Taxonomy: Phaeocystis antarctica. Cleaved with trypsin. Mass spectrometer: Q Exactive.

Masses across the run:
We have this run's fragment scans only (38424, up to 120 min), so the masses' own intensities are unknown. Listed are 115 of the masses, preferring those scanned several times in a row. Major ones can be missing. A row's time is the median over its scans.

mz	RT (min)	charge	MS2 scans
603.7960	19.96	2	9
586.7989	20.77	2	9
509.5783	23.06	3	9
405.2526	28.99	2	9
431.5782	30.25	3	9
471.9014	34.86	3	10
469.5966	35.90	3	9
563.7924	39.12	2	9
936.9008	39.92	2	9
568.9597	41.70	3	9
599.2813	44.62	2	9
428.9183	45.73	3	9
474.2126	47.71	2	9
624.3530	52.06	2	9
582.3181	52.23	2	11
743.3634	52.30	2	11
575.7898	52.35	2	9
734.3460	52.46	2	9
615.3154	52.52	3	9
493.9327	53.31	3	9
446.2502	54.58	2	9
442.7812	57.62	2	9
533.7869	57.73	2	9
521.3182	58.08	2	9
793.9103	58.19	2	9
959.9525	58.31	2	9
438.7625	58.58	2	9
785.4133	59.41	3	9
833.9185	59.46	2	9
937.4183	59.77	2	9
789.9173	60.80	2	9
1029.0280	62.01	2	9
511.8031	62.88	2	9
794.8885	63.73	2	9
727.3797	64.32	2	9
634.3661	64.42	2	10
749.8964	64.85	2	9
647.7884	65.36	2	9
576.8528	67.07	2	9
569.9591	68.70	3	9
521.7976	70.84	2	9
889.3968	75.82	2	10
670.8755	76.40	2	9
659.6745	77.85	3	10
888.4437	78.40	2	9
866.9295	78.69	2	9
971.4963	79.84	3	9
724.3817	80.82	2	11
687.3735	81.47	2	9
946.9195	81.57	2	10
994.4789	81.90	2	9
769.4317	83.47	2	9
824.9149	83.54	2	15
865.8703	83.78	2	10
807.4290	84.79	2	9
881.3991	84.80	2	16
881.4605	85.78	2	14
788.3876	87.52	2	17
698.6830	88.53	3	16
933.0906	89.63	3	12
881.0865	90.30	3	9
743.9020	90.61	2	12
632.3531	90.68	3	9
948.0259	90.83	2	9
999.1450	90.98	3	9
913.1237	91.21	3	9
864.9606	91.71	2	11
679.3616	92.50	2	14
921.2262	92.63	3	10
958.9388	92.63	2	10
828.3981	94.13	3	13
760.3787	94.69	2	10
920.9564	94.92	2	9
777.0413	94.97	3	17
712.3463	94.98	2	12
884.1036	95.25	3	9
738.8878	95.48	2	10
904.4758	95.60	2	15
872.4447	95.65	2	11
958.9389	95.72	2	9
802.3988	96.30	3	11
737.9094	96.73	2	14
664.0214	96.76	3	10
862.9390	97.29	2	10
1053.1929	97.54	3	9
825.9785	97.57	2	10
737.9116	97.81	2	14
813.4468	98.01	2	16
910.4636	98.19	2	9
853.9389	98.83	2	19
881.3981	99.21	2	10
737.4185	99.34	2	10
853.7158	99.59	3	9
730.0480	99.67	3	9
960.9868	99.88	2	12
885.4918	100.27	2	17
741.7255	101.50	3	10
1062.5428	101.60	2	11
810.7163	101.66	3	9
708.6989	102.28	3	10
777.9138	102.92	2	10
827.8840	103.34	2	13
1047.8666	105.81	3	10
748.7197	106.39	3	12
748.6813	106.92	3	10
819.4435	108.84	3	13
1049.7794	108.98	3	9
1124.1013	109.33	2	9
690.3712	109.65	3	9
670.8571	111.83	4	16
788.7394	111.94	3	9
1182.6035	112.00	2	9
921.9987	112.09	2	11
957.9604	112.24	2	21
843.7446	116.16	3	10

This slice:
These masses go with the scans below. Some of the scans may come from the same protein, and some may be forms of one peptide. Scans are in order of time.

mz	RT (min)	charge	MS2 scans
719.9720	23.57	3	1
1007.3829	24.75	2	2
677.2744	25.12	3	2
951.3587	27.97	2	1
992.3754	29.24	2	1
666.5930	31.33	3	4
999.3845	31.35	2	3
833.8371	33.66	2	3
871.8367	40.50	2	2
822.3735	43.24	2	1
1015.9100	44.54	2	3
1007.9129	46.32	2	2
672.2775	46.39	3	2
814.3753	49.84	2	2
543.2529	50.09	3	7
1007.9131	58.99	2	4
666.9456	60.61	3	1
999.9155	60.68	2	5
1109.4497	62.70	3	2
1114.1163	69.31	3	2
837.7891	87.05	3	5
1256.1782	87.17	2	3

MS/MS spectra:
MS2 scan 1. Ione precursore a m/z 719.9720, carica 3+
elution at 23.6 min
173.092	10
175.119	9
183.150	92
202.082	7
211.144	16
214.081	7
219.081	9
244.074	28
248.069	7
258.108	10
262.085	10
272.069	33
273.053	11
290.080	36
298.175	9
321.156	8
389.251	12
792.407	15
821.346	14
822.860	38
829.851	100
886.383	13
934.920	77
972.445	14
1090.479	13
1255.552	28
Peaks accounted for: 389.251 -> y_3; 792.407 -> y_6; 1255.552 -> y_10; 829.851 -> y_14++; 886.383 -> y_15++; 934.920 -> y_16++; 290.080 -> b_2; 821.346 -> y_14-NH3++; 272.069 -> b_2-H2O; 262.085 -> a_2; 183.150 -> PI-CO internal; 211.144 -> PI internal; 248.069 -> SC[Carbamidomethyl] internal; 298.175 -> PIS internal
Peptide: EC[Carbamidomethyl]PISC[Carbamidomethyl]GVC[Carbamidomethyl]STDC[Carbamidomethyl]KDNKK (good, 90%)
From: ShKT domain-containing protein (PANT1444_LOCUS7742, A0A7S0HHT1)

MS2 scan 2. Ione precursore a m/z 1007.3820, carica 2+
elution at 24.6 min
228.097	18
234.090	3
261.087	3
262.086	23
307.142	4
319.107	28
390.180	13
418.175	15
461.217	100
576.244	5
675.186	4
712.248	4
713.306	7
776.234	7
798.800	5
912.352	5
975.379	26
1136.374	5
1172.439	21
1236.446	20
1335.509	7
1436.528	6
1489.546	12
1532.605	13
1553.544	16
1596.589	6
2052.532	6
Peaks accounted for: 307.142 -> y_2; 461.217 -> y_4; 576.244 -> y_5; 713.306 -> y_6; 1236.446 -> y_10; 1335.509 -> y_11; 1596.589 -> y_13; 798.800 -> y_13++; 262.086 -> b_2; 319.107 -> b_3; 418.175 -> b_4; 1553.544 -> b_13; 1172.439 -> y_10-CH4SO; 1489.546 -> b_13-CH4SO; 234.090 -> a_2; 390.180 -> a_4; 975.379 -> precursor-CH4SO++
Peptide: TC[Carbamidomethyl]GVC[Carbamidomethyl]TVTC[Carbamidomethyl]M[Oxidation]DHDPGC[Carbamidomethyl]K (firm, 99%)
From: ShKT domain-containing protein (PANT1444_LOCUS7742, A0A7S0HHT1)

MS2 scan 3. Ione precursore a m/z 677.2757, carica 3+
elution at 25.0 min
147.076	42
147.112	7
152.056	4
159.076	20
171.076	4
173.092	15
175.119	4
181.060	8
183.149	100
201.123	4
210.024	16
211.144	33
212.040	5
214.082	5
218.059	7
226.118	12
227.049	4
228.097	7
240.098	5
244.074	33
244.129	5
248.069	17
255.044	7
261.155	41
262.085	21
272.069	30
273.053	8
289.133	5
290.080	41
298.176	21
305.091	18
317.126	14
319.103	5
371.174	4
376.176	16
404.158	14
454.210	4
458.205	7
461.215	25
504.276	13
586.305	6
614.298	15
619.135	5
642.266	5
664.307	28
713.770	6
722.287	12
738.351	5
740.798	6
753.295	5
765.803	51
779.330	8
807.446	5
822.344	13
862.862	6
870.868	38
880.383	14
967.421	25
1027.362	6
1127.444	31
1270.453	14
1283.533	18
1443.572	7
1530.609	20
Against scan 1, the neutral mass is about 128.09 Da lighter. Recurring here: that scan's b_2. Moved by the same mass, divided by the ion's charge: that scan's y_3 to 261.155 (y_2 here), y_6 to 664.307 (y_5 here), y_10 to 1127.444 (y_9 here), y_14++ to 765.803 (y_13++ here), y_15++ to 822.344 (y_14++ here).
Peaks accounted for: 147.112 -> y_1; 261.155 -> y_2; 504.276 -> y_4; 664.307 -> y_5; 779.330 -> y_6; 880.383 -> y_7; 967.421 -> y_8; 1127.444 -> y_9; 1283.533 -> y_11; 642.266 -> y_11++; 1443.572 -> y_12; 722.287 -> y_12++; 1530.609 -> y_13; 765.803 -> y_13++; 822.344 -> y_14++; 870.868 -> y_15++; 290.080 -> b_2; 244.129 -> y_2-NH3; 713.770 -> y_12-NH3++; 272.069 -> b_2-H2O; 262.085 -> a_2; 183.149 -> PI-CO internal; 201.123 -> IS internal; 211.144 -> PI internal; 218.059 -> C[Carbamidomethyl]G internal; 248.069 -> SC[Carbamidomethyl] internal; 289.133 -> C[Carbamidomethyl]K internal; 298.176 -> PIS internal; 305.091 -> SC[Carbamidomethyl]G internal; 317.126 -> C[Carbamidomethyl]GV internal; 371.174 -> C[Carbamidomethyl]PI internal; 404.158 -> DC[Carbamidomethyl]K internal; 458.205 -> C[Carbamidomethyl]PIS internal; 614.298 -> PISC[Carbamidomethyl]GV internal
Peptide: EC[Carbamidomethyl]PISC[Carbamidomethyl]GVC[Carbamidomethyl]STDC[Carbamidomethyl]KDNK (firm, 99%)
From: ShKT domain-containing protein (PANT1444_LOCUS7742, A0A7S0HHT1)

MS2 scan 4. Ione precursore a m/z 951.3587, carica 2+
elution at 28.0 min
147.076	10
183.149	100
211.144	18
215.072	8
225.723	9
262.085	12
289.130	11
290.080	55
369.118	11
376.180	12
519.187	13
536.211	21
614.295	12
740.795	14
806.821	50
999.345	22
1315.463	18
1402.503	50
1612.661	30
Against scan 3, the neutral mass is about 128.10 Da lighter. Recurring here: scan 3's b_2. Shifted by that mass: that scan's y_4 to 376.180 (y_3 here), y_5 to 536.211 (y_4 here), y_9 to 999.345 (y_8 here), y_12 to 1315.463 (y_11 here), y_13 to 1402.503 (y_12 here).
Peaks accounted for: 376.180 -> y_3; 536.211 -> y_4; 999.345 -> y_8; 1315.463 -> y_11; 1402.503 -> y_12; 806.821 -> y_14++; 290.080 -> b_2; 519.187 -> y_4-NH3; 369.118 -> b_3-H2O; 262.085 -> a_2; 183.149 -> PI-CO internal; 211.144 -> PI internal; 289.130 -> C[Carbamidomethyl]K internal; 614.295 -> PISC[Carbamidomethyl]GV internal
Peptide: EC[Carbamidomethyl]PISC[Carbamidomethyl]GVC[Carbamidomethyl]STDC[Carbamidomethyl]KDN (good, 90%)
From: ShKT domain-containing protein (PANT1444_LOCUS7742, A0A7S0HHT1)

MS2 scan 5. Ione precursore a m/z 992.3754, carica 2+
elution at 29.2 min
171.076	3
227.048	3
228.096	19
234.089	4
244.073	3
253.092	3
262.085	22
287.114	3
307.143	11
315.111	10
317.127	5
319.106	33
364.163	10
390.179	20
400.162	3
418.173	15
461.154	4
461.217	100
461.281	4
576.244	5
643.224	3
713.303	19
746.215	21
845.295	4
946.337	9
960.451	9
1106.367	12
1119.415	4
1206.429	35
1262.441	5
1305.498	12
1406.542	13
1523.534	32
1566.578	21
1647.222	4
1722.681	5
Peaks accounted for: 307.143 -> y_2; 364.163 -> y_3; 461.217 -> y_4; 576.244 -> y_5; 713.303 -> y_6; 1206.429 -> y_10; 1305.498 -> y_11; 1406.542 -> y_12; 1566.578 -> y_13; 1722.681 -> y_15; 262.085 -> b_2; 319.106 -> b_3; 418.173 -> b_4; 1523.534 -> b_13; 244.073 -> b_2-H2O; 400.162 -> b_4-H2O; 234.089 -> a_2; 390.179 -> a_4; 253.092 -> DH internal; 315.111 -> PGC[Carbamidomethyl] internal; 317.127 -> C[Carbamidomethyl]GV internal
Peptide: TC[Carbamidomethyl]GVC[Carbamidomethyl]TVSC[Carbamidomethyl]MDHDPGC[Carbamidomethyl]K (firm, 99%)
From: a variant or close relative of ShKT domain-containing protein (PANT1444_LOCUS7742, A0A7S0HHT1)

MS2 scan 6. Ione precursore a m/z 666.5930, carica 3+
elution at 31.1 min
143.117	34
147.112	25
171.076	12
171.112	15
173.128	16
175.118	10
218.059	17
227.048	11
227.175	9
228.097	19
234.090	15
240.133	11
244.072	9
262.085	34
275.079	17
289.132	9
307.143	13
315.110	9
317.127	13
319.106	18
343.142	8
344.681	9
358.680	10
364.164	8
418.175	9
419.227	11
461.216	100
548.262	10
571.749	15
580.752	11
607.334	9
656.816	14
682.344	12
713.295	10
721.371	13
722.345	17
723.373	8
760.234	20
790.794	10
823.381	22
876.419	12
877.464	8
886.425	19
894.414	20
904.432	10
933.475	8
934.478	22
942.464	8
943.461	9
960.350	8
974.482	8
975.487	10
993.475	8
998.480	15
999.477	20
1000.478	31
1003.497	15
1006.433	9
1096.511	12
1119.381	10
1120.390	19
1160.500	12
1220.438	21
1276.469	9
Against scan 2, the neutral mass is about 15.99 Da lighter. Shared peaks include scan 2's b_2, b_3, b_4, y_2, y_4 and y_6. Shifted by that mass, divided by the ion's charge: that scan's y_10 to 1220.438, y_13++ to 790.794.
Peaks accounted for: 147.112 -> y_1; 307.143 -> y_2; 364.164 -> y_3; 461.216 -> y_4; 713.295 -> y_6; 1119.381 -> y_9; 1220.438 -> y_10; 790.794 -> y_13++; 262.085 -> b_2; 319.106 -> b_3; 418.175 -> b_4; 289.132 -> y_2-H2O; 244.072 -> b_2-H2O; 234.090 -> a_2; 315.110 -> PGC[Carbamidomethyl] internal; 317.127 -> C[Carbamidomethyl]GV internal
Peptide: TC[Carbamidomethyl]GVC[Carbamidomethyl]TVTC[Carbamidomethyl]MDHDPGC[Carbamidomethyl]K (firm, 99%)
From: ShKT domain-containing protein (PANT1444_LOCUS7742, A0A7S0HHT1)

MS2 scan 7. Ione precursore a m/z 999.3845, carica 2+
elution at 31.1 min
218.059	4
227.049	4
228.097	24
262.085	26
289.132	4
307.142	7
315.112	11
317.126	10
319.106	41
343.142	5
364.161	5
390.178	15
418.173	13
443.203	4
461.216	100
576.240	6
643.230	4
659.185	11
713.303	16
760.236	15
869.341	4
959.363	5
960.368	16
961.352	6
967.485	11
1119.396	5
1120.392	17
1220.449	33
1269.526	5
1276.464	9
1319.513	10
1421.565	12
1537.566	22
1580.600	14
The same neutral mass as scan 6, at another charge and at about the same time. Shared peaks include scan 6's b_3, b_4, y_2, y_3, y_4, y_6, y_9 and y_10.
Peaks accounted for: 307.142 -> y_2; 364.161 -> y_3; 461.216 -> y_4; 576.240 -> y_5; 713.303 -> y_6; 959.363 -> y_8; 1119.396 -> y_9; 1220.449 -> y_10; 1319.513 -> y_11; 1580.600 -> y_13; 262.085 -> b_2; 319.106 -> b_3; 418.173 -> b_4; 1537.566 -> b_13; 289.132 -> y_2-H2O; 443.203 -> y_4-H2O; 390.178 -> a_4; 218.059 -> C[Carbamidomethyl]G internal; 315.112 -> PGC[Carbamidomethyl] internal; 317.126 -> C[Carbamidomethyl]GV internal
Peptide: TC[Carbamidomethyl]GVC[Carbamidomethyl]TVTC[Carbamidomethyl]MDHDPGC[Carbamidomethyl]K (firm, 99%)
From: ShKT domain-containing protein (PANT1444_LOCUS7742, A0A7S0HHT1)

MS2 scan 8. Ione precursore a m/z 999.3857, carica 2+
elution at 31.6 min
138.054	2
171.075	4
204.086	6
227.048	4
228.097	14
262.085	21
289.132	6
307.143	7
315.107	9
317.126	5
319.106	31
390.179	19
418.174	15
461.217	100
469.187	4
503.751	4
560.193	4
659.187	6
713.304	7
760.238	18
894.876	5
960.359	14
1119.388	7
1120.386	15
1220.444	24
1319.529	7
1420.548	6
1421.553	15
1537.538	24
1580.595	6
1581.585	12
The same neutral mass as scan 6, at another charge and at about the same time. Recurring here: that scan's b_2, b_3, b_4, y_2, y_4, y_6, y_9 and y_10.
Peaks accounted for: 307.143 -> y_2; 461.217 -> y_4; 713.304 -> y_6; 1119.388 -> y_9; 1220.444 -> y_10; 1319.529 -> y_11; 1420.548 -> y_12; 1580.595 -> y_13; 262.085 -> b_2; 319.106 -> b_3; 418.174 -> b_4; 1537.538 -> b_13; 289.132 -> y_2-H2O; 560.193 -> b_5-H2O; 390.179 -> a_4; 317.126 -> C[Carbamidomethyl]GV internal
Peptide: TC[Carbamidomethyl]GVC[Carbamidomethyl]TVTC[Carbamidomethyl]MDHDPGC[Carbamidomethyl]K (firm, 99%)
From: ShKT domain-containing protein (PANT1444_LOCUS7742, A0A7S0HHT1)

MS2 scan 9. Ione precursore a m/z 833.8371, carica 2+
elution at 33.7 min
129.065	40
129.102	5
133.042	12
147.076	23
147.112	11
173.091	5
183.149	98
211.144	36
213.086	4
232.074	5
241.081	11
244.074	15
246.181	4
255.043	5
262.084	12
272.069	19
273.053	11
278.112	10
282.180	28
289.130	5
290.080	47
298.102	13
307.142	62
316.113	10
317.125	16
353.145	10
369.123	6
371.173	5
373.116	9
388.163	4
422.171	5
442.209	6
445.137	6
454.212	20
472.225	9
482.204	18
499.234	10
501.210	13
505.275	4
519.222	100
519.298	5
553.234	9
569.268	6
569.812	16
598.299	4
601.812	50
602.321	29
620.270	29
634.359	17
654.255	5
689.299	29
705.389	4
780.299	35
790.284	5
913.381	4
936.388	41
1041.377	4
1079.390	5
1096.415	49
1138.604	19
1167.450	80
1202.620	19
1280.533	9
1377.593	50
Peaks accounted for: 147.112 -> y_1; 307.142 -> y_2; 422.171 -> y_3; 519.222 -> y_4; 620.270 -> y_5; 780.299 -> y_6; 936.388 -> y_8; 1096.415 -> y_9; 1167.450 -> y_10; 1280.533 -> y_11; 1377.593 -> y_12; 689.299 -> y_12++; 290.080 -> b_2; 129.102 -> y_1-H2O; 289.130 -> y_2-H2O; 501.210 -> y_4-H2O; 1079.390 -> y_9-NH3; 272.069 -> b_2-H2O; 369.123 -> b_3-H2O; 482.204 -> b_4-H2O; 262.084 -> a_2; 183.149 -> PI-CO internal; 211.144 -> PI internal; 213.086 -> PD internal; 232.074 -> AC[Carbamidomethyl] internal; 282.180 -> PIA internal; 317.125 -> C[Carbamidomethyl]GV internal; 371.173 -> C[Carbamidomethyl]PI internal; 373.116 -> PDC[Carbamidomethyl] internal; 388.163 -> AC[Carbamidomethyl]GV internal; 442.209 -> C[Carbamidomethyl]PIA internal; 499.234 -> PIAC[Carbamidomethyl]G internal; 598.299 -> PIAC[Carbamidomethyl]GV internal; 133.042 -> Imm-C(cam)
Peptide: EC[Carbamidomethyl]PIAC[Carbamidomethyl]GVC[Carbamidomethyl]TPDC[Carbamidomethyl]K (firm, 99%)
From: a variant or close relative of ShKT domain-containing protein (PANT1444_LOCUS7742, A0A7S0HHT1)

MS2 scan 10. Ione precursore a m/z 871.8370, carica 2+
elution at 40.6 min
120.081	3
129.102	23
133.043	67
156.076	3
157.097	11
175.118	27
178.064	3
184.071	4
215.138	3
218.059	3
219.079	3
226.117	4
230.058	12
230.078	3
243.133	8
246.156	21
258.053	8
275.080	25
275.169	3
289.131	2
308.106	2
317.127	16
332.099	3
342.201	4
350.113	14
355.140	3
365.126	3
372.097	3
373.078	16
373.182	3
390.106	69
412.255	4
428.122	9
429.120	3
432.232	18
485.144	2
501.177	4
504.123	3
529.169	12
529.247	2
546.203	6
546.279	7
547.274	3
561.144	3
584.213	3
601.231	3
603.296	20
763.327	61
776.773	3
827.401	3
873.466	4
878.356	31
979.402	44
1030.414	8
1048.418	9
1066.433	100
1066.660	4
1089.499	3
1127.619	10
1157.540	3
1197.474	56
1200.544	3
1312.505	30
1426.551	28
Peaks accounted for: 175.118 -> y_1; 246.156 -> y_2; 432.232 -> y_3; 546.279 -> y_4; 603.296 -> y_5; 763.327 -> y_6; 878.356 -> y_7; 979.402 -> y_8; 1066.433 -> y_9; 1197.474 -> y_10; 1312.505 -> y_11; 1426.551 -> y_12; 157.097 -> b_2; 317.127 -> b_3; 529.247 -> y_4-NH3; 1048.418 -> y_9-H2O; 529.169 -> b_5-NH3; 129.102 -> a_2; 289.131 -> a_3; 218.059 -> C[Carbamidomethyl]G internal; 219.079 -> MS internal; 230.078 -> ND internal; 275.080 -> C[Carbamidomethyl]N internal; 332.099 -> C[Carbamidomethyl]GN internal; 390.106 -> C[Carbamidomethyl]ND internal; 133.043 -> Imm-C(cam)
Peptide: GVC[Carbamidomethyl]NDMSTDC[Carbamidomethyl]GNWAR (firm, 99%)
From: ShKT domain-containing protein (PANT1444_LOCUS7742, A0A7S0HHT1)

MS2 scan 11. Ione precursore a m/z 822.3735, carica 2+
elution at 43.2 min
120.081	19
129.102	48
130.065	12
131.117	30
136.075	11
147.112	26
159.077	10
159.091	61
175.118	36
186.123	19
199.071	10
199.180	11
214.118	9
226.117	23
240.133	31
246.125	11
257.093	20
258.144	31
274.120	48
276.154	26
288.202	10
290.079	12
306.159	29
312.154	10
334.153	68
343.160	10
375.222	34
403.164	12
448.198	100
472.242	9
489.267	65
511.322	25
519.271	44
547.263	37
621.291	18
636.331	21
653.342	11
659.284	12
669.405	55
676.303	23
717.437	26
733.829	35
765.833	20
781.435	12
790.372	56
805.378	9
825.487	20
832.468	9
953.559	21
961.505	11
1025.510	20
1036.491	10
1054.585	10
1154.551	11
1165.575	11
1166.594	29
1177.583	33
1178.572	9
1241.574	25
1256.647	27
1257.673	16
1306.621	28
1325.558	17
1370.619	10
Peaks accounted for: 175.118 -> y_1; 288.202 -> y_2; 653.342 -> y_5; 781.435 -> y_6; 1025.510 -> y_8; 1154.551 -> y_9; 1241.574 -> y_10; 621.291 -> y_10++; 1370.619 -> y_11; 765.833 -> y_12++; 274.120 -> b_2; 403.164 -> b_3; 717.437 -> y_6-CH4SO; 832.468 -> y_7-CH4SO; 961.505 -> y_8-CH4SO; 1177.583 -> y_10-CH4SO; 1306.621 -> y_11-CH4SO; 733.829 -> y_12-CH4SO++; 246.125 -> a_2; 790.372 -> precursor-CH4SO++; 120.081 -> Imm-F
Peptide: LC[Carbamidomethyl]ESEEDKAFM[Oxidation]LR (firm, 99%)
From: ShKT domain-containing protein (PANT1444_LOCUS7742, A0A7S0HHT1)

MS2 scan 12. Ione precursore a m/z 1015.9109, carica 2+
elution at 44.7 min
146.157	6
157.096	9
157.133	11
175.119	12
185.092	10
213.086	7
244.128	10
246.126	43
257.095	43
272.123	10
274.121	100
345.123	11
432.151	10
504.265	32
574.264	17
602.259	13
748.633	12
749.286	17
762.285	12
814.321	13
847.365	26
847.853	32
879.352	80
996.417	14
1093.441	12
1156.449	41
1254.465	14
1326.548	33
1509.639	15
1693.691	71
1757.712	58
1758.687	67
Peaks accounted for: 504.265 -> y_4; 996.417 -> y_8; 1156.449 -> y_9; 1326.548 -> y_11; 1757.712 -> y_15; 879.352 -> y_15++; 274.121 -> b_2; 762.285 -> b_7; 1693.691 -> y_15-CH4SO; 246.126 -> a_2; 157.096 -> PS-CO internal; 185.092 -> PS internal; 244.128 -> DK internal; 272.123 -> PSS internal; 345.123 -> C[Carbamidomethyl]PS internal; 432.151 -> C[Carbamidomethyl]PSS internal; 602.259 -> PSSC[Carbamidomethyl]GI internal
Peptide: IC[Carbamidomethyl]PSSC[Carbamidomethyl]GIC[Carbamidomethyl]TEM[Oxidation]DKDEL (good, 90%)
From: a variant or close relative of ShKT domain-containing protein (PANT1444_LOCUS7742, A0A7S0HHT1)

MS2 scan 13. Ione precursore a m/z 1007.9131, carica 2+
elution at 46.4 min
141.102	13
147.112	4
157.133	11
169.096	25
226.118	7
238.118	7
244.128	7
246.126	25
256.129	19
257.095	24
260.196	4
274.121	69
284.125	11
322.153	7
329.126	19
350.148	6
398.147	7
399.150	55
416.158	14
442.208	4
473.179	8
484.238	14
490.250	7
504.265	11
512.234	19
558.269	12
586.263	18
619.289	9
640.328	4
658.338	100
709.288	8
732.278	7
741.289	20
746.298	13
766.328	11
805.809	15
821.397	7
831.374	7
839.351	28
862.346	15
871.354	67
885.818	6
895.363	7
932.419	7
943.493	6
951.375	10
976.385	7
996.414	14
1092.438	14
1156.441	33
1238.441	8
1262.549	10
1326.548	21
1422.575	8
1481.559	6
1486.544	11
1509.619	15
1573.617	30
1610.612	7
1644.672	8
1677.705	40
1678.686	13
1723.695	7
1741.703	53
Peaks accounted for: 504.265 -> y_4; 619.289 -> y_5; 766.328 -> y_6; 895.363 -> y_7; 996.414 -> y_8; 1156.441 -> y_9; 1326.548 -> y_11; 1573.617 -> y_13; 1644.672 -> y_14; 1741.703 -> y_15; 871.354 -> y_15++; 951.375 -> y_16++; 274.121 -> b_2; 442.208 -> b_4; 746.298 -> b_7; 831.374 -> y_7-CH4SO; 932.419 -> y_8-CH4SO; 1262.549 -> y_11-CH4SO; 1422.575 -> y_12-CH4SO; 1509.619 -> y_13-CH4SO; 1677.705 -> y_15-CH4SO; 1723.695 -> y_15-H2O; 839.351 -> y_15-CH4SO++; 862.346 -> y_15-H2O++; 246.126 -> a_2; 238.118 -> PAS-H2O internal; 256.129 -> PAS internal; 329.126 -> C[Carbamidomethyl]PA internal; 416.158 -> C[Carbamidomethyl]PAS internal; 473.179 -> PASC[Carbamidomethyl]G internal; 586.263 -> PASC[Carbamidomethyl]GI internal
Peptide: IC[Carbamidomethyl]PASC[Carbamidomethyl]GIC[Carbamidomethyl]TEM[Oxidation]DKDEL (firm, 99%)
From: ShKT domain-containing protein (PANT1444_LOCUS7742, A0A7S0HHT1)

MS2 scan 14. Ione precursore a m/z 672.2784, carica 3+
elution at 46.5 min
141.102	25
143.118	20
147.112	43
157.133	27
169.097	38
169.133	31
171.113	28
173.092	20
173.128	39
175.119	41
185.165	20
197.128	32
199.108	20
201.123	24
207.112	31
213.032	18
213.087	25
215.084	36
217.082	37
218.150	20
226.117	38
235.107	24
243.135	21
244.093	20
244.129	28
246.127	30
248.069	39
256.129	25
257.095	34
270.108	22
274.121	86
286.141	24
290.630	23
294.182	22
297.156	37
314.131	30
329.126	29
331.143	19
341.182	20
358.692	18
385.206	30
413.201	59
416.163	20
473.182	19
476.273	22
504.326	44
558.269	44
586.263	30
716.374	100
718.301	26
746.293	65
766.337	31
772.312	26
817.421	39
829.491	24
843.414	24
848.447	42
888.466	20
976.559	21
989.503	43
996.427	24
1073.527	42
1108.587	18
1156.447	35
The same neutral mass as scan 13, at another charge and at about the same time. Recurring here: that scan's b_2, b_7, y_6, y_8 and y_9.
Peaks accounted for: 766.337 -> y_6; 996.427 -> y_8; 1156.447 -> y_9; 274.121 -> b_2; 746.293 -> b_7; 243.135 -> y_2-H2O; 246.127 -> a_2; 718.301 -> a_7
Peptide: IC[Carbamidomethyl]PASC[Carbamidomethyl]GIC[Carbamidomethyl]TEM[Oxidation]DKDEL (good, 90%)
From: ShKT domain-containing protein (PANT1444_LOCUS7742, A0A7S0HHT1)

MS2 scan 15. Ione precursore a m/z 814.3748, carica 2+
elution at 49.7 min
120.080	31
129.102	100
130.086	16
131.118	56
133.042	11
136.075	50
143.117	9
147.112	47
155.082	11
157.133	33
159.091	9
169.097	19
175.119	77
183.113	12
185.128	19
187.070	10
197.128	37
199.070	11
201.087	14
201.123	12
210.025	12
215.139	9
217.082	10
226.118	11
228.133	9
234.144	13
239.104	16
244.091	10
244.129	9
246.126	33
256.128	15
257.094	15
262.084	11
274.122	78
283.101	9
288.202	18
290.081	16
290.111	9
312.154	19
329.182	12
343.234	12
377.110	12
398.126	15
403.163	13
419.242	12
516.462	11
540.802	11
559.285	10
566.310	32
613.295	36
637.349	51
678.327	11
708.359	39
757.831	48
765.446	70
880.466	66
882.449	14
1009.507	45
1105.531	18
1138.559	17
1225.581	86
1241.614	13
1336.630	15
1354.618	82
Compared with scan 11, this peptide measures about 16.00 Da lighter. Shared peaks include that scan's b_2, b_3, y_1 and y_2. Moved by the same mass: scan 11's y_5 to 637.349, y_6 to 765.446, y_8 to 1009.507, y_9 to 1138.559, y_10 to 1225.581.
Peaks accounted for: 175.119 -> y_1; 288.202 -> y_2; 419.242 -> y_3; 566.310 -> y_4; 637.349 -> y_5; 765.446 -> y_6; 880.466 -> y_7; 1009.507 -> y_8; 1138.559 -> y_9; 1225.581 -> y_10; 613.295 -> y_10++; 1354.618 -> y_11; 757.831 -> y_12++; 274.122 -> b_2; 403.163 -> b_3; 1336.630 -> y_11-H2O; 246.126 -> a_2; 199.070 -> ES-H2O internal; 217.082 -> ES internal; 244.129 -> DK internal; 262.084 -> C[Carbamidomethyl]E-CO internal; 290.081 -> C[Carbamidomethyl]E internal; 377.110 -> C[Carbamidomethyl]ES internal; 120.080 -> Imm-F; 133.042 -> Imm-C(cam)
Peptide: LC[Carbamidomethyl]ESEEDKAFMLR (firm, 99%)
From: ShKT domain-containing protein (PANT1444_LOCUS7742, A0A7S0HHT1)

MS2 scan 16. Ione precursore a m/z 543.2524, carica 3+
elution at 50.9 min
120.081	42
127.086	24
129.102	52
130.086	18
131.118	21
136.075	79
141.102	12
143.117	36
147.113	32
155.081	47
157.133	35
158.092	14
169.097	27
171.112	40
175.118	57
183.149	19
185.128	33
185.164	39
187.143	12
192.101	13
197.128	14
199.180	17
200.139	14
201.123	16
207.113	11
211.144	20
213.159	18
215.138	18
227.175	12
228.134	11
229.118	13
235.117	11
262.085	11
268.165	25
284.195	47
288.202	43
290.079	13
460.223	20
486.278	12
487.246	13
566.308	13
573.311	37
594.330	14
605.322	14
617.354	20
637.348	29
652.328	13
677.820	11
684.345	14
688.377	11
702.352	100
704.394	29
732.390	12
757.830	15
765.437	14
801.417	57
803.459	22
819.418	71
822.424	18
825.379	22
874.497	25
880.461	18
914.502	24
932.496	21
Same neutral mass as scan 15, in a different charge state. The peaks in common include that scan's y_1, y_2, y_4, y_5, y_6, y_7 and y_12++.
Peaks accounted for: 175.118 -> y_1; 288.202 -> y_2; 566.308 -> y_4; 637.348 -> y_5; 765.437 -> y_6; 880.461 -> y_7; 677.820 -> y_11++; 757.830 -> y_12++; 158.092 -> y_1-NH3; 120.081 -> Imm-F
Peptide: LC[Carbamidomethyl]ESEEDKAFMLR (firm, 99%)
From: ShKT domain-containing protein (PANT1444_LOCUS7742, A0A7S0HHT1)

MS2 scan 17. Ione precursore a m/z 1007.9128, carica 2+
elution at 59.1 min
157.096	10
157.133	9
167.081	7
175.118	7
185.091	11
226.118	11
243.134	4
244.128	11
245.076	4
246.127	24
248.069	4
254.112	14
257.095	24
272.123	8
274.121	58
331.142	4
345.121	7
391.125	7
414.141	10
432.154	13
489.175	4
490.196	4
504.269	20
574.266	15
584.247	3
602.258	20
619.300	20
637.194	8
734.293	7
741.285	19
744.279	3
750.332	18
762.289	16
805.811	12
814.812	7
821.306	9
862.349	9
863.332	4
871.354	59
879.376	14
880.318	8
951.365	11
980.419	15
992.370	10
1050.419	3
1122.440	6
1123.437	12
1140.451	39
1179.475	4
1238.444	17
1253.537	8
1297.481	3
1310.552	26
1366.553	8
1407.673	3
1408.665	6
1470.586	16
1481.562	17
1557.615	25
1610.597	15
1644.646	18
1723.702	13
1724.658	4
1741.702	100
Against scan 12, the neutral mass is about 16.00 Da lighter. Recurring here: that scan's b_2, b_7 and y_4. Moved by the same mass, divided by the ion's charge: scan 12's y_8 to 980.419, y_9 to 1140.451, y_11 to 1310.552, y_15 to 1741.702, y_15++ to 871.354.
Peaks accounted for: 504.269 -> y_4; 750.332 -> y_6; 879.376 -> y_7; 980.419 -> y_8; 1140.451 -> y_9; 1253.537 -> y_10; 1310.552 -> y_11; 1470.586 -> y_12; 1557.615 -> y_13; 1644.646 -> y_14; 1741.702 -> y_15; 871.354 -> y_15++; 951.365 -> y_16++; 274.121 -> b_2; 762.289 -> b_7; 243.134 -> y_2-H2O; 602.258 -> y_5-NH3; 862.349 -> y_7-NH3; 1122.440 -> y_9-H2O; 1123.437 -> y_9-NH3; 1723.702 -> y_15-H2O; 1724.658 -> y_15-NH3; 744.279 -> b_7-H2O; 246.127 -> a_2; 734.293 -> a_7; 157.096 -> PS-CO internal; 167.081 -> PS-H2O internal; 185.091 -> PS internal; 244.128 -> DK internal; 245.076 -> DE internal; 248.069 -> SC[Carbamidomethyl] internal; 254.112 -> PSS-H2O internal; 272.123 -> PSS internal; 331.142 -> C[Carbamidomethyl]GI internal; 345.121 -> C[Carbamidomethyl]PS internal; 391.125 -> C[Carbamidomethyl]TE internal; 432.154 -> C[Carbamidomethyl]PSS internal; 489.175 -> PSSC[Carbamidomethyl]G internal; 490.196 -> MDKD internal
Peptide: IC[Carbamidomethyl]PSSC[Carbamidomethyl]GIC[Carbamidomethyl]TEMDKDEL (firm, 99%)
From: a variant or close relative of ShKT domain-containing protein (PANT1444_LOCUS7742, A0A7S0HHT1)

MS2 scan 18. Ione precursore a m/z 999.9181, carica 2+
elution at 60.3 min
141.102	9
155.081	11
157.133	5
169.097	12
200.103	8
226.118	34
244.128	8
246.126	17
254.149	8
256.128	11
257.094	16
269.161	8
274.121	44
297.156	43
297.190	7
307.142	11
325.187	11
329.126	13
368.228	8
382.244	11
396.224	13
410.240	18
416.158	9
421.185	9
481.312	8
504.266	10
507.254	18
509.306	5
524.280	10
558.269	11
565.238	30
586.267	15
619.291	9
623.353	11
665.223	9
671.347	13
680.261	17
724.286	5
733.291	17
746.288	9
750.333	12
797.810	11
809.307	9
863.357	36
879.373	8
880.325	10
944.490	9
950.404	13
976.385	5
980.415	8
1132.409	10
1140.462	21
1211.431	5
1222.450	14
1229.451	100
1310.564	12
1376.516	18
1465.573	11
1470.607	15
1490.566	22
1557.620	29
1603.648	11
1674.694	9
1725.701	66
Against scan 13, the neutral mass is about 15.99 Da lighter. Recurring here: scan 13's b_2, b_7, y_4 and y_5. Shifted by that mass: that scan's y_6 to 750.333, y_7 to 879.373, y_8 to 980.415, y_9 to 1140.462, y_11 to 1310.564.
Peaks accounted for: 504.266 -> y_4; 619.291 -> y_5; 750.333 -> y_6; 879.373 -> y_7; 980.415 -> y_8; 1140.462 -> y_9; 1310.564 -> y_11; 1470.607 -> y_12; 1557.620 -> y_13; 1725.701 -> y_15; 863.357 -> y_15++; 274.121 -> b_2; 746.288 -> b_7; 246.126 -> a_2; 256.128 -> PAS internal; 329.126 -> C[Carbamidomethyl]PA internal; 416.158 -> C[Carbamidomethyl]PAS internal; 586.267 -> PASC[Carbamidomethyl]GI internal
Peptide: IC[Carbamidomethyl]PASC[Carbamidomethyl]GIC[Carbamidomethyl]TEMDKDEL (firm, 99%)
From: ShKT domain-containing protein (PANT1444_LOCUS7742, A0A7S0HHT1)
Probably mixed in: VPGAALNFPC[Carbamidomethyl]YEDGSNC[Carbamidomethyl]K (2+), giving 254.149 -> b_3; 307.142 -> y_2; 325.187 -> b_4; 396.224 -> b_5; 421.185 -> y_3; 509.306 -> b_6; 565.238 -> y_5; 623.353 -> b_7; 680.261 -> y_6; 809.307 -> y_7; 1229.451 -> y_10; 1376.516 -> y_11; 1490.566 -> y_12; 1603.648 -> y_13; 1674.694 -> y_14

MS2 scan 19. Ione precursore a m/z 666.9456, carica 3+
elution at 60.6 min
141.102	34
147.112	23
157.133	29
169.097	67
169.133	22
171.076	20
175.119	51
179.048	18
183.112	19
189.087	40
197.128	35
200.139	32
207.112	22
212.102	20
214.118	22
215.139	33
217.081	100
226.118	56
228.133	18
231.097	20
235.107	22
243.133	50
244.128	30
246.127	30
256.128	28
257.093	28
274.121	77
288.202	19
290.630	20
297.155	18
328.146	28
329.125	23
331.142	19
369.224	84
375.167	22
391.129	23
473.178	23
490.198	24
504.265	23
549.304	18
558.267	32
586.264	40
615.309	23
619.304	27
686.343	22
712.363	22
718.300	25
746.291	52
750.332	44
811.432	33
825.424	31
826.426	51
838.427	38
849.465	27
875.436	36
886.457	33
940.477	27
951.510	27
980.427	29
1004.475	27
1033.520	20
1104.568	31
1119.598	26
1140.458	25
Same neutral mass as scan 18, in a different charge state and at about the same time. Shared peaks include scan 18's b_2, b_7, y_4, y_5, y_6, y_8 and y_9.
Peaks accounted for: 504.265 -> y_4; 619.304 -> y_5; 750.332 -> y_6; 980.427 -> y_8; 1140.458 -> y_9; 274.121 -> b_2; 746.291 -> b_7; 243.133 -> y_2-H2O; 244.128 -> y_4-NH3++; 246.127 -> a_2; 718.300 -> a_7
Peptide: IC[Carbamidomethyl]PASC[Carbamidomethyl]GIC[Carbamidomethyl]TEMDKDEL (good, 90%)
From: ShKT domain-containing protein (PANT1444_LOCUS7742, A0A7S0HHT1)

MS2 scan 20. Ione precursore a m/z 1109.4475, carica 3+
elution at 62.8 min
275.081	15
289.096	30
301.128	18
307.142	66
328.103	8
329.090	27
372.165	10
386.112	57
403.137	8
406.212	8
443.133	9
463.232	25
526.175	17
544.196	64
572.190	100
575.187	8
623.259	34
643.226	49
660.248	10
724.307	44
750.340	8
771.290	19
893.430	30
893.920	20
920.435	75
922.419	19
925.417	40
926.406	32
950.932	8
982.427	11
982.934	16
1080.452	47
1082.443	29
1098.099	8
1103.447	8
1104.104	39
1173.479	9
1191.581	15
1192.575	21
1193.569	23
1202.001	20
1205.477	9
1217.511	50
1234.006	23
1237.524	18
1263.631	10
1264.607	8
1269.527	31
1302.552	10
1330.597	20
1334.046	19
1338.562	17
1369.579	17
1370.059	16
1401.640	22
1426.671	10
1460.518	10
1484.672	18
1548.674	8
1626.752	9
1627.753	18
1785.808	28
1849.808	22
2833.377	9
Peaks accounted for: 307.142 -> y_2; 406.212 -> y_3; 463.232 -> y_4; 623.259 -> y_5; 724.307 -> y_6; 920.435 -> y_8; 1080.452 -> y_9; 1217.511 -> y_10; 1330.597 -> y_11; 1401.640 -> y_12; 1548.674 -> y_13; 1849.808 -> y_16; 925.417 -> y_16++; 982.427 -> y_17++; 1205.477 -> y_21++; 1234.006 -> y_22++; 1269.527 -> y_23++; 1334.046 -> y_24++; 1369.579 -> y_25++; 289.096 -> b_2; 403.137 -> b_4; 660.248 -> b_6; 1484.672 -> y_13-CH4SO; 1785.808 -> y_16-CH4SO; 1202.001 -> y_22-CH4SO++; 1237.524 -> y_23-CH4SO++; 328.103 -> b_3-H2O; 329.090 -> b_3-NH3; 386.112 -> b_4-NH3; 572.190 -> b_5-NH3; 643.226 -> b_6-NH3; 771.290 -> b_7-H2O; 1460.518 -> b_14-NH3; 1103.447 -> precursor-H2O+++; 275.081 -> C[Carbamidomethyl]N internal; 301.128 -> GGW internal; 372.165 -> GGWA internal; 982.934 -> y_17++ isotope
Peptide: QC[Carbamidomethyl]GGWAEAGGC[Carbamidomethyl]NDNPGFM[Oxidation]ALHC[Carbamidomethyl]PVTC[Carbamidomethyl]GVC[Carbamidomethyl]K (firm, 99%)
From: ShKT domain-containing protein (PANT1444_LOCUS7742, A0A7S0HHT1)

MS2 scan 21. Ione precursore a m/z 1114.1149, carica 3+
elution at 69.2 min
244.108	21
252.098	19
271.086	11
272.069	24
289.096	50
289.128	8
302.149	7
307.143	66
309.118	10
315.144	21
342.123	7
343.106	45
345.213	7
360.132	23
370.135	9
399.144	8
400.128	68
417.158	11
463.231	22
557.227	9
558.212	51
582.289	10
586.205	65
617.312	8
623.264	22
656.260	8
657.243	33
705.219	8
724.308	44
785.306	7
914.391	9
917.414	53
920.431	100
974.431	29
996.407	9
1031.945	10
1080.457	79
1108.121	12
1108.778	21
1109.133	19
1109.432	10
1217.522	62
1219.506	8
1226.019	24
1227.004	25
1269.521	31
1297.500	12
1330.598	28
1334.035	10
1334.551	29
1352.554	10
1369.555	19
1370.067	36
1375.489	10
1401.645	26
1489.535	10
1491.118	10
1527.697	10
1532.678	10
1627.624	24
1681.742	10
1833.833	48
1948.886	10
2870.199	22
Peaks accounted for: 307.143 -> y_2; 463.231 -> y_4; 623.264 -> y_5; 724.308 -> y_6; 920.431 -> y_8; 1080.457 -> y_9; 1217.522 -> y_10; 1330.598 -> y_11; 1401.645 -> y_12; 1532.678 -> y_13; 1833.833 -> y_16; 917.414 -> y_16++; 974.431 -> y_17++; 1031.945 -> y_18++; 1226.019 -> y_22++; 1269.521 -> y_23++; 1334.035 -> y_24++; 1369.555 -> y_25++; 1491.118 -> y_27++; 289.096 -> b_2; 360.132 -> b_3; 417.158 -> b_4; 271.086 -> b_2-H2O; 272.069 -> b_2-NH3; 342.123 -> b_3-H2O; 343.106 -> b_3-NH3; 399.144 -> b_4-H2O; 400.128 -> b_4-NH3; 586.205 -> b_5-NH3; 656.260 -> b_6-H2O; 657.243 -> b_6-NH3; 785.306 -> b_7-H2O; 1375.489 -> b_13-H2O; 1489.535 -> b_14-H2O; 1108.121 -> precursor-H2O+++; 244.108 -> GW internal; 302.149 -> PGF internal; 315.144 -> AGW internal; 617.312 -> PGFMAL internal; 1370.067 -> y_25++ isotope
Peptide: QC[Carbamidomethyl]AGWAESGGC[Carbamidomethyl]NDNPGFMALHC[Carbamidomethyl]PVTC[Carbamidomethyl]GVC[Carbamidomethyl]K (good, 90%)
From: a variant or close relative of ShKT domain-containing protein (PANT1444_LOCUS7742, A0A7S0HHT1)

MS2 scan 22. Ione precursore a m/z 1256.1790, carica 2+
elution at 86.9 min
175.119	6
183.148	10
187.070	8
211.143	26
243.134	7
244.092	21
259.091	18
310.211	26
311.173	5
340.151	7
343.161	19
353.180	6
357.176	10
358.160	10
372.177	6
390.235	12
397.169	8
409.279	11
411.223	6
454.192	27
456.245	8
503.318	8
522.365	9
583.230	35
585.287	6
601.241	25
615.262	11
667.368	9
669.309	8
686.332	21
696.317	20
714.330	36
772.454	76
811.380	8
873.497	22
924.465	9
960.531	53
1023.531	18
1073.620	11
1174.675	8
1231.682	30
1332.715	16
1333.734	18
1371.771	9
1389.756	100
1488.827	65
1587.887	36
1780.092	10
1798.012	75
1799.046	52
Peaks accounted for: 390.235 -> y_4; 503.318 -> y_5; 772.454 -> y_8; 873.497 -> y_9; 960.531 -> y_10; 1073.620 -> y_11; 1174.675 -> y_12; 1231.682 -> y_13; 1332.715 -> y_14; 1389.756 -> y_15; 1488.827 -> y_16; 1587.887 -> y_17; 1798.012 -> y_19; 259.091 -> b_2; 358.160 -> b_3; 601.241 -> b_6; 714.330 -> b_7; 811.380 -> b_8; 924.465 -> b_9; 1023.531 -> b_10; 340.151 -> b_3-H2O; 397.169 -> b_4-H2O; 454.192 -> b_5-H2O; 583.230 -> b_6-H2O; 696.317 -> b_7-H2O; 686.332 -> a_7; 183.148 -> LP-CO internal; 187.070 -> GE internal; 211.143 -> LP internal; 243.134 -> EL internal; 244.092 -> GGE internal; 310.211 -> PIV internal; 343.161 -> EVGG internal; 357.176 -> GGEL internal; 409.279 -> PIVV internal
Peptide: EEVGGELPIVVGTGTISTPATIAATK (firm, 99%)
From: 4-hydroxy-tetrahydrodipicolinate synthase (PANT1444_LOCUS12513, A0A7S0ES80)

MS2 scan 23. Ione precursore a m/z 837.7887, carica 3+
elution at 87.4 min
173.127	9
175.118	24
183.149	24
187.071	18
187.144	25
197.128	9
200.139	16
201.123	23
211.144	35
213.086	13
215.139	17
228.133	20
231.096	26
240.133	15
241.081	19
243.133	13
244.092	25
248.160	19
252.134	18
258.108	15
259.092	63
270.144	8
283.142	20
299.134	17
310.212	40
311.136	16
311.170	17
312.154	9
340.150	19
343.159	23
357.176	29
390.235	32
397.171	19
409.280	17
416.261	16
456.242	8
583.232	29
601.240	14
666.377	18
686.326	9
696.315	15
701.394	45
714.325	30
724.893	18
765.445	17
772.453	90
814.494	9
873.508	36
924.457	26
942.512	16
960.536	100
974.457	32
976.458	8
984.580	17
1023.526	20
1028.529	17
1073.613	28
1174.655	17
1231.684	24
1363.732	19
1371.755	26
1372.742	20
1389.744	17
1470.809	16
Same neutral mass as scan 22, at another charge and at about the same time. Shared peaks include scan 22's y_4, y_8, y_9, y_10, y_11, y_12, y_13 and y_15.
Peaks accounted for: 248.160 -> y_2; 390.235 -> y_4; 772.453 -> y_8; 873.508 -> y_9; 960.536 -> y_10; 1073.613 -> y_11; 1174.655 -> y_12; 1231.684 -> y_13; 1389.744 -> y_15; 259.092 -> b_2; 601.240 -> b_6; 714.325 -> b_7; 924.457 -> b_9; 1023.526 -> b_10; 942.512 -> y_10-H2O; 1371.755 -> y_15-H2O; 1372.742 -> y_15-NH3; 1470.809 -> y_16-H2O; 241.081 -> b_2-H2O; 340.150 -> b_3-H2O; 397.171 -> b_4-H2O; 583.232 -> b_6-H2O; 696.315 -> b_7-H2O; 231.096 -> a_2; 173.127 -> IS-CO internal; 183.149 -> LP-CO internal; 187.071 -> GE internal; 187.144 -> TI-CO internal; 197.128 -> TI-H2O internal; 201.123 -> IS internal; 211.144 -> LP internal; 215.139 -> TI internal; 243.133 -> EL internal; 244.092 -> GGE internal; 252.134 -> TPA-H2O internal; 270.144 -> TPA internal; 310.212 -> PIV internal; 343.159 -> EVGG internal; 357.176 -> GGEL internal; 409.280 -> PIVV internal
Peptide: EEVGGELPIVVGTGTISTPATIAATK (firm, 99%)
From: 4-hydroxy-tetrahydrodipicolinate synthase (PANT1444_LOCUS12513, A0A7S0ES80)

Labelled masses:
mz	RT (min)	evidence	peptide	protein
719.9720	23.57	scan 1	EC[Carbamidomethyl]PISC[Carbamidomethyl]GVC[Carbamidomethyl]STDC[Carbamidomethyl]KDNKK	ShKT domain-containing protein (A0A7S0HHT1)
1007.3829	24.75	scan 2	TC[Carbamidomethyl]GVC[Carbamidomethyl]TVTC[Carbamidomethyl]M[Oxidation]DHDPGC[Carbamidomethyl]K	ShKT domain-containing protein (A0A7S0HHT1)
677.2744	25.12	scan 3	EC[Carbamidomethyl]PISC[Carbamidomethyl]GVC[Carbamidomethyl]STDC[Carbamidomethyl]KDNK	ShKT domain-containing protein (A0A7S0HHT1)
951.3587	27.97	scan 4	EC[Carbamidomethyl]PISC[Carbamidomethyl]GVC[Carbamidomethyl]STDC[Carbamidomethyl]KDN	ShKT domain-containing protein (A0A7S0HHT1)
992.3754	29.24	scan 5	TC[Carbamidomethyl]GVC[Carbamidomethyl]TVSC[Carbamidomethyl]MDHDPGC[Carbamidomethyl]K	a variant or close relative of ShKT domain-containing protein (A0A7S0HHT1)
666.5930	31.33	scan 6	TC[Carbamidomethyl]GVC[Carbamidomethyl]TVTC[Carbamidomethyl]MDHDPGC[Carbamidomethyl]K	ShKT domain-containing protein (A0A7S0HHT1)
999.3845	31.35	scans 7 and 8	TC[Carbamidomethyl]GVC[Carbamidomethyl]TVTC[Carbamidomethyl]MDHDPGC[Carbamidomethyl]K	ShKT domain-containing protein (A0A7S0HHT1)
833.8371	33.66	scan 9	EC[Carbamidomethyl]PIAC[Carbamidomethyl]GVC[Carbamidomethyl]TPDC[Carbamidomethyl]K	a variant or close relative of ShKT domain-containing protein (A0A7S0HHT1)
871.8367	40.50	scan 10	GVC[Carbamidomethyl]NDMSTDC[Carbamidomethyl]GNWAR	ShKT domain-containing protein (A0A7S0HHT1)
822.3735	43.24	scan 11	LC[Carbamidomethyl]ESEEDKAFM[Oxidation]LR	ShKT domain-containing protein (A0A7S0HHT1)
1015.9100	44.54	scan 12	IC[Carbamidomethyl]PSSC[Carbamidomethyl]GIC[Carbamidomethyl]TEM[Oxidation]DKDEL	a variant or close relative of ShKT domain-containing protein (A0A7S0HHT1)
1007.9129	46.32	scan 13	IC[Carbamidomethyl]PASC[Carbamidomethyl]GIC[Carbamidomethyl]TEM[Oxidation]DKDEL	ShKT domain-containing protein (A0A7S0HHT1)
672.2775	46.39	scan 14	IC[Carbamidomethyl]PASC[Carbamidomethyl]GIC[Carbamidomethyl]TEM[Oxidation]DKDEL	ShKT domain-containing protein (A0A7S0HHT1)
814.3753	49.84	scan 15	LC[Carbamidomethyl]ESEEDKAFMLR	ShKT domain-containing protein (A0A7S0HHT1)
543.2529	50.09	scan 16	LC[Carbamidomethyl]ESEEDKAFMLR	ShKT domain-containing protein (A0A7S0HHT1)
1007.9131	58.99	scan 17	IC[Carbamidomethyl]PSSC[Carbamidomethyl]GIC[Carbamidomethyl]TEMDKDEL	a variant or close relative of ShKT domain-containing protein (A0A7S0HHT1)
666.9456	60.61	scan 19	IC[Carbamidomethyl]PASC[Carbamidomethyl]GIC[Carbamidomethyl]TEMDKDEL	ShKT domain-containing protein (A0A7S0HHT1)
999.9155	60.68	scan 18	IC[Carbamidomethyl]PASC[Carbamidomethyl]GIC[Carbamidomethyl]TEMDKDEL	ShKT domain-containing protein (A0A7S0HHT1)
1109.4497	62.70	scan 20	QC[Carbamidomethyl]GGWAEAGGC[Carbamidomethyl]NDNPGFM[Oxidation]ALHC[Carbamidomethyl]PVTC[Carbamidomethyl]GVC[Carbamidomethyl]K	ShKT domain-containing protein (A0A7S0HHT1)
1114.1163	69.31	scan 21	QC[Carbamidomethyl]AGWAESGGC[Carbamidomethyl]NDNPGFMALHC[Carbamidomethyl]PVTC[Carbamidomethyl]GVC[Carbamidomethyl]K	a variant or close relative of ShKT domain-containing protein (A0A7S0HHT1)
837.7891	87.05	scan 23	EEVGGELPIVVGTGTISTPATIAATK	4-hydroxy-tetrahydrodipicolinate synthase (A0A7S0ES80)
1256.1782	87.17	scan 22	EEVGGELPIVVGTGTISTPATIAATK	4-hydroxy-tetrahydrodipicolinate synthase (A0A7S0ES80)

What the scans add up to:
- Scans 1, 2, 3, 4, 5, 6, 7, 8, 9, 10, 11, 12, 13, 14, 15, 16, 17, 18, 19, 20 and 21: 12 peptides of ShKT domain-containing protein (PANT1444_LOCUS7742, A0A7S0HHT1) or of its close relatives.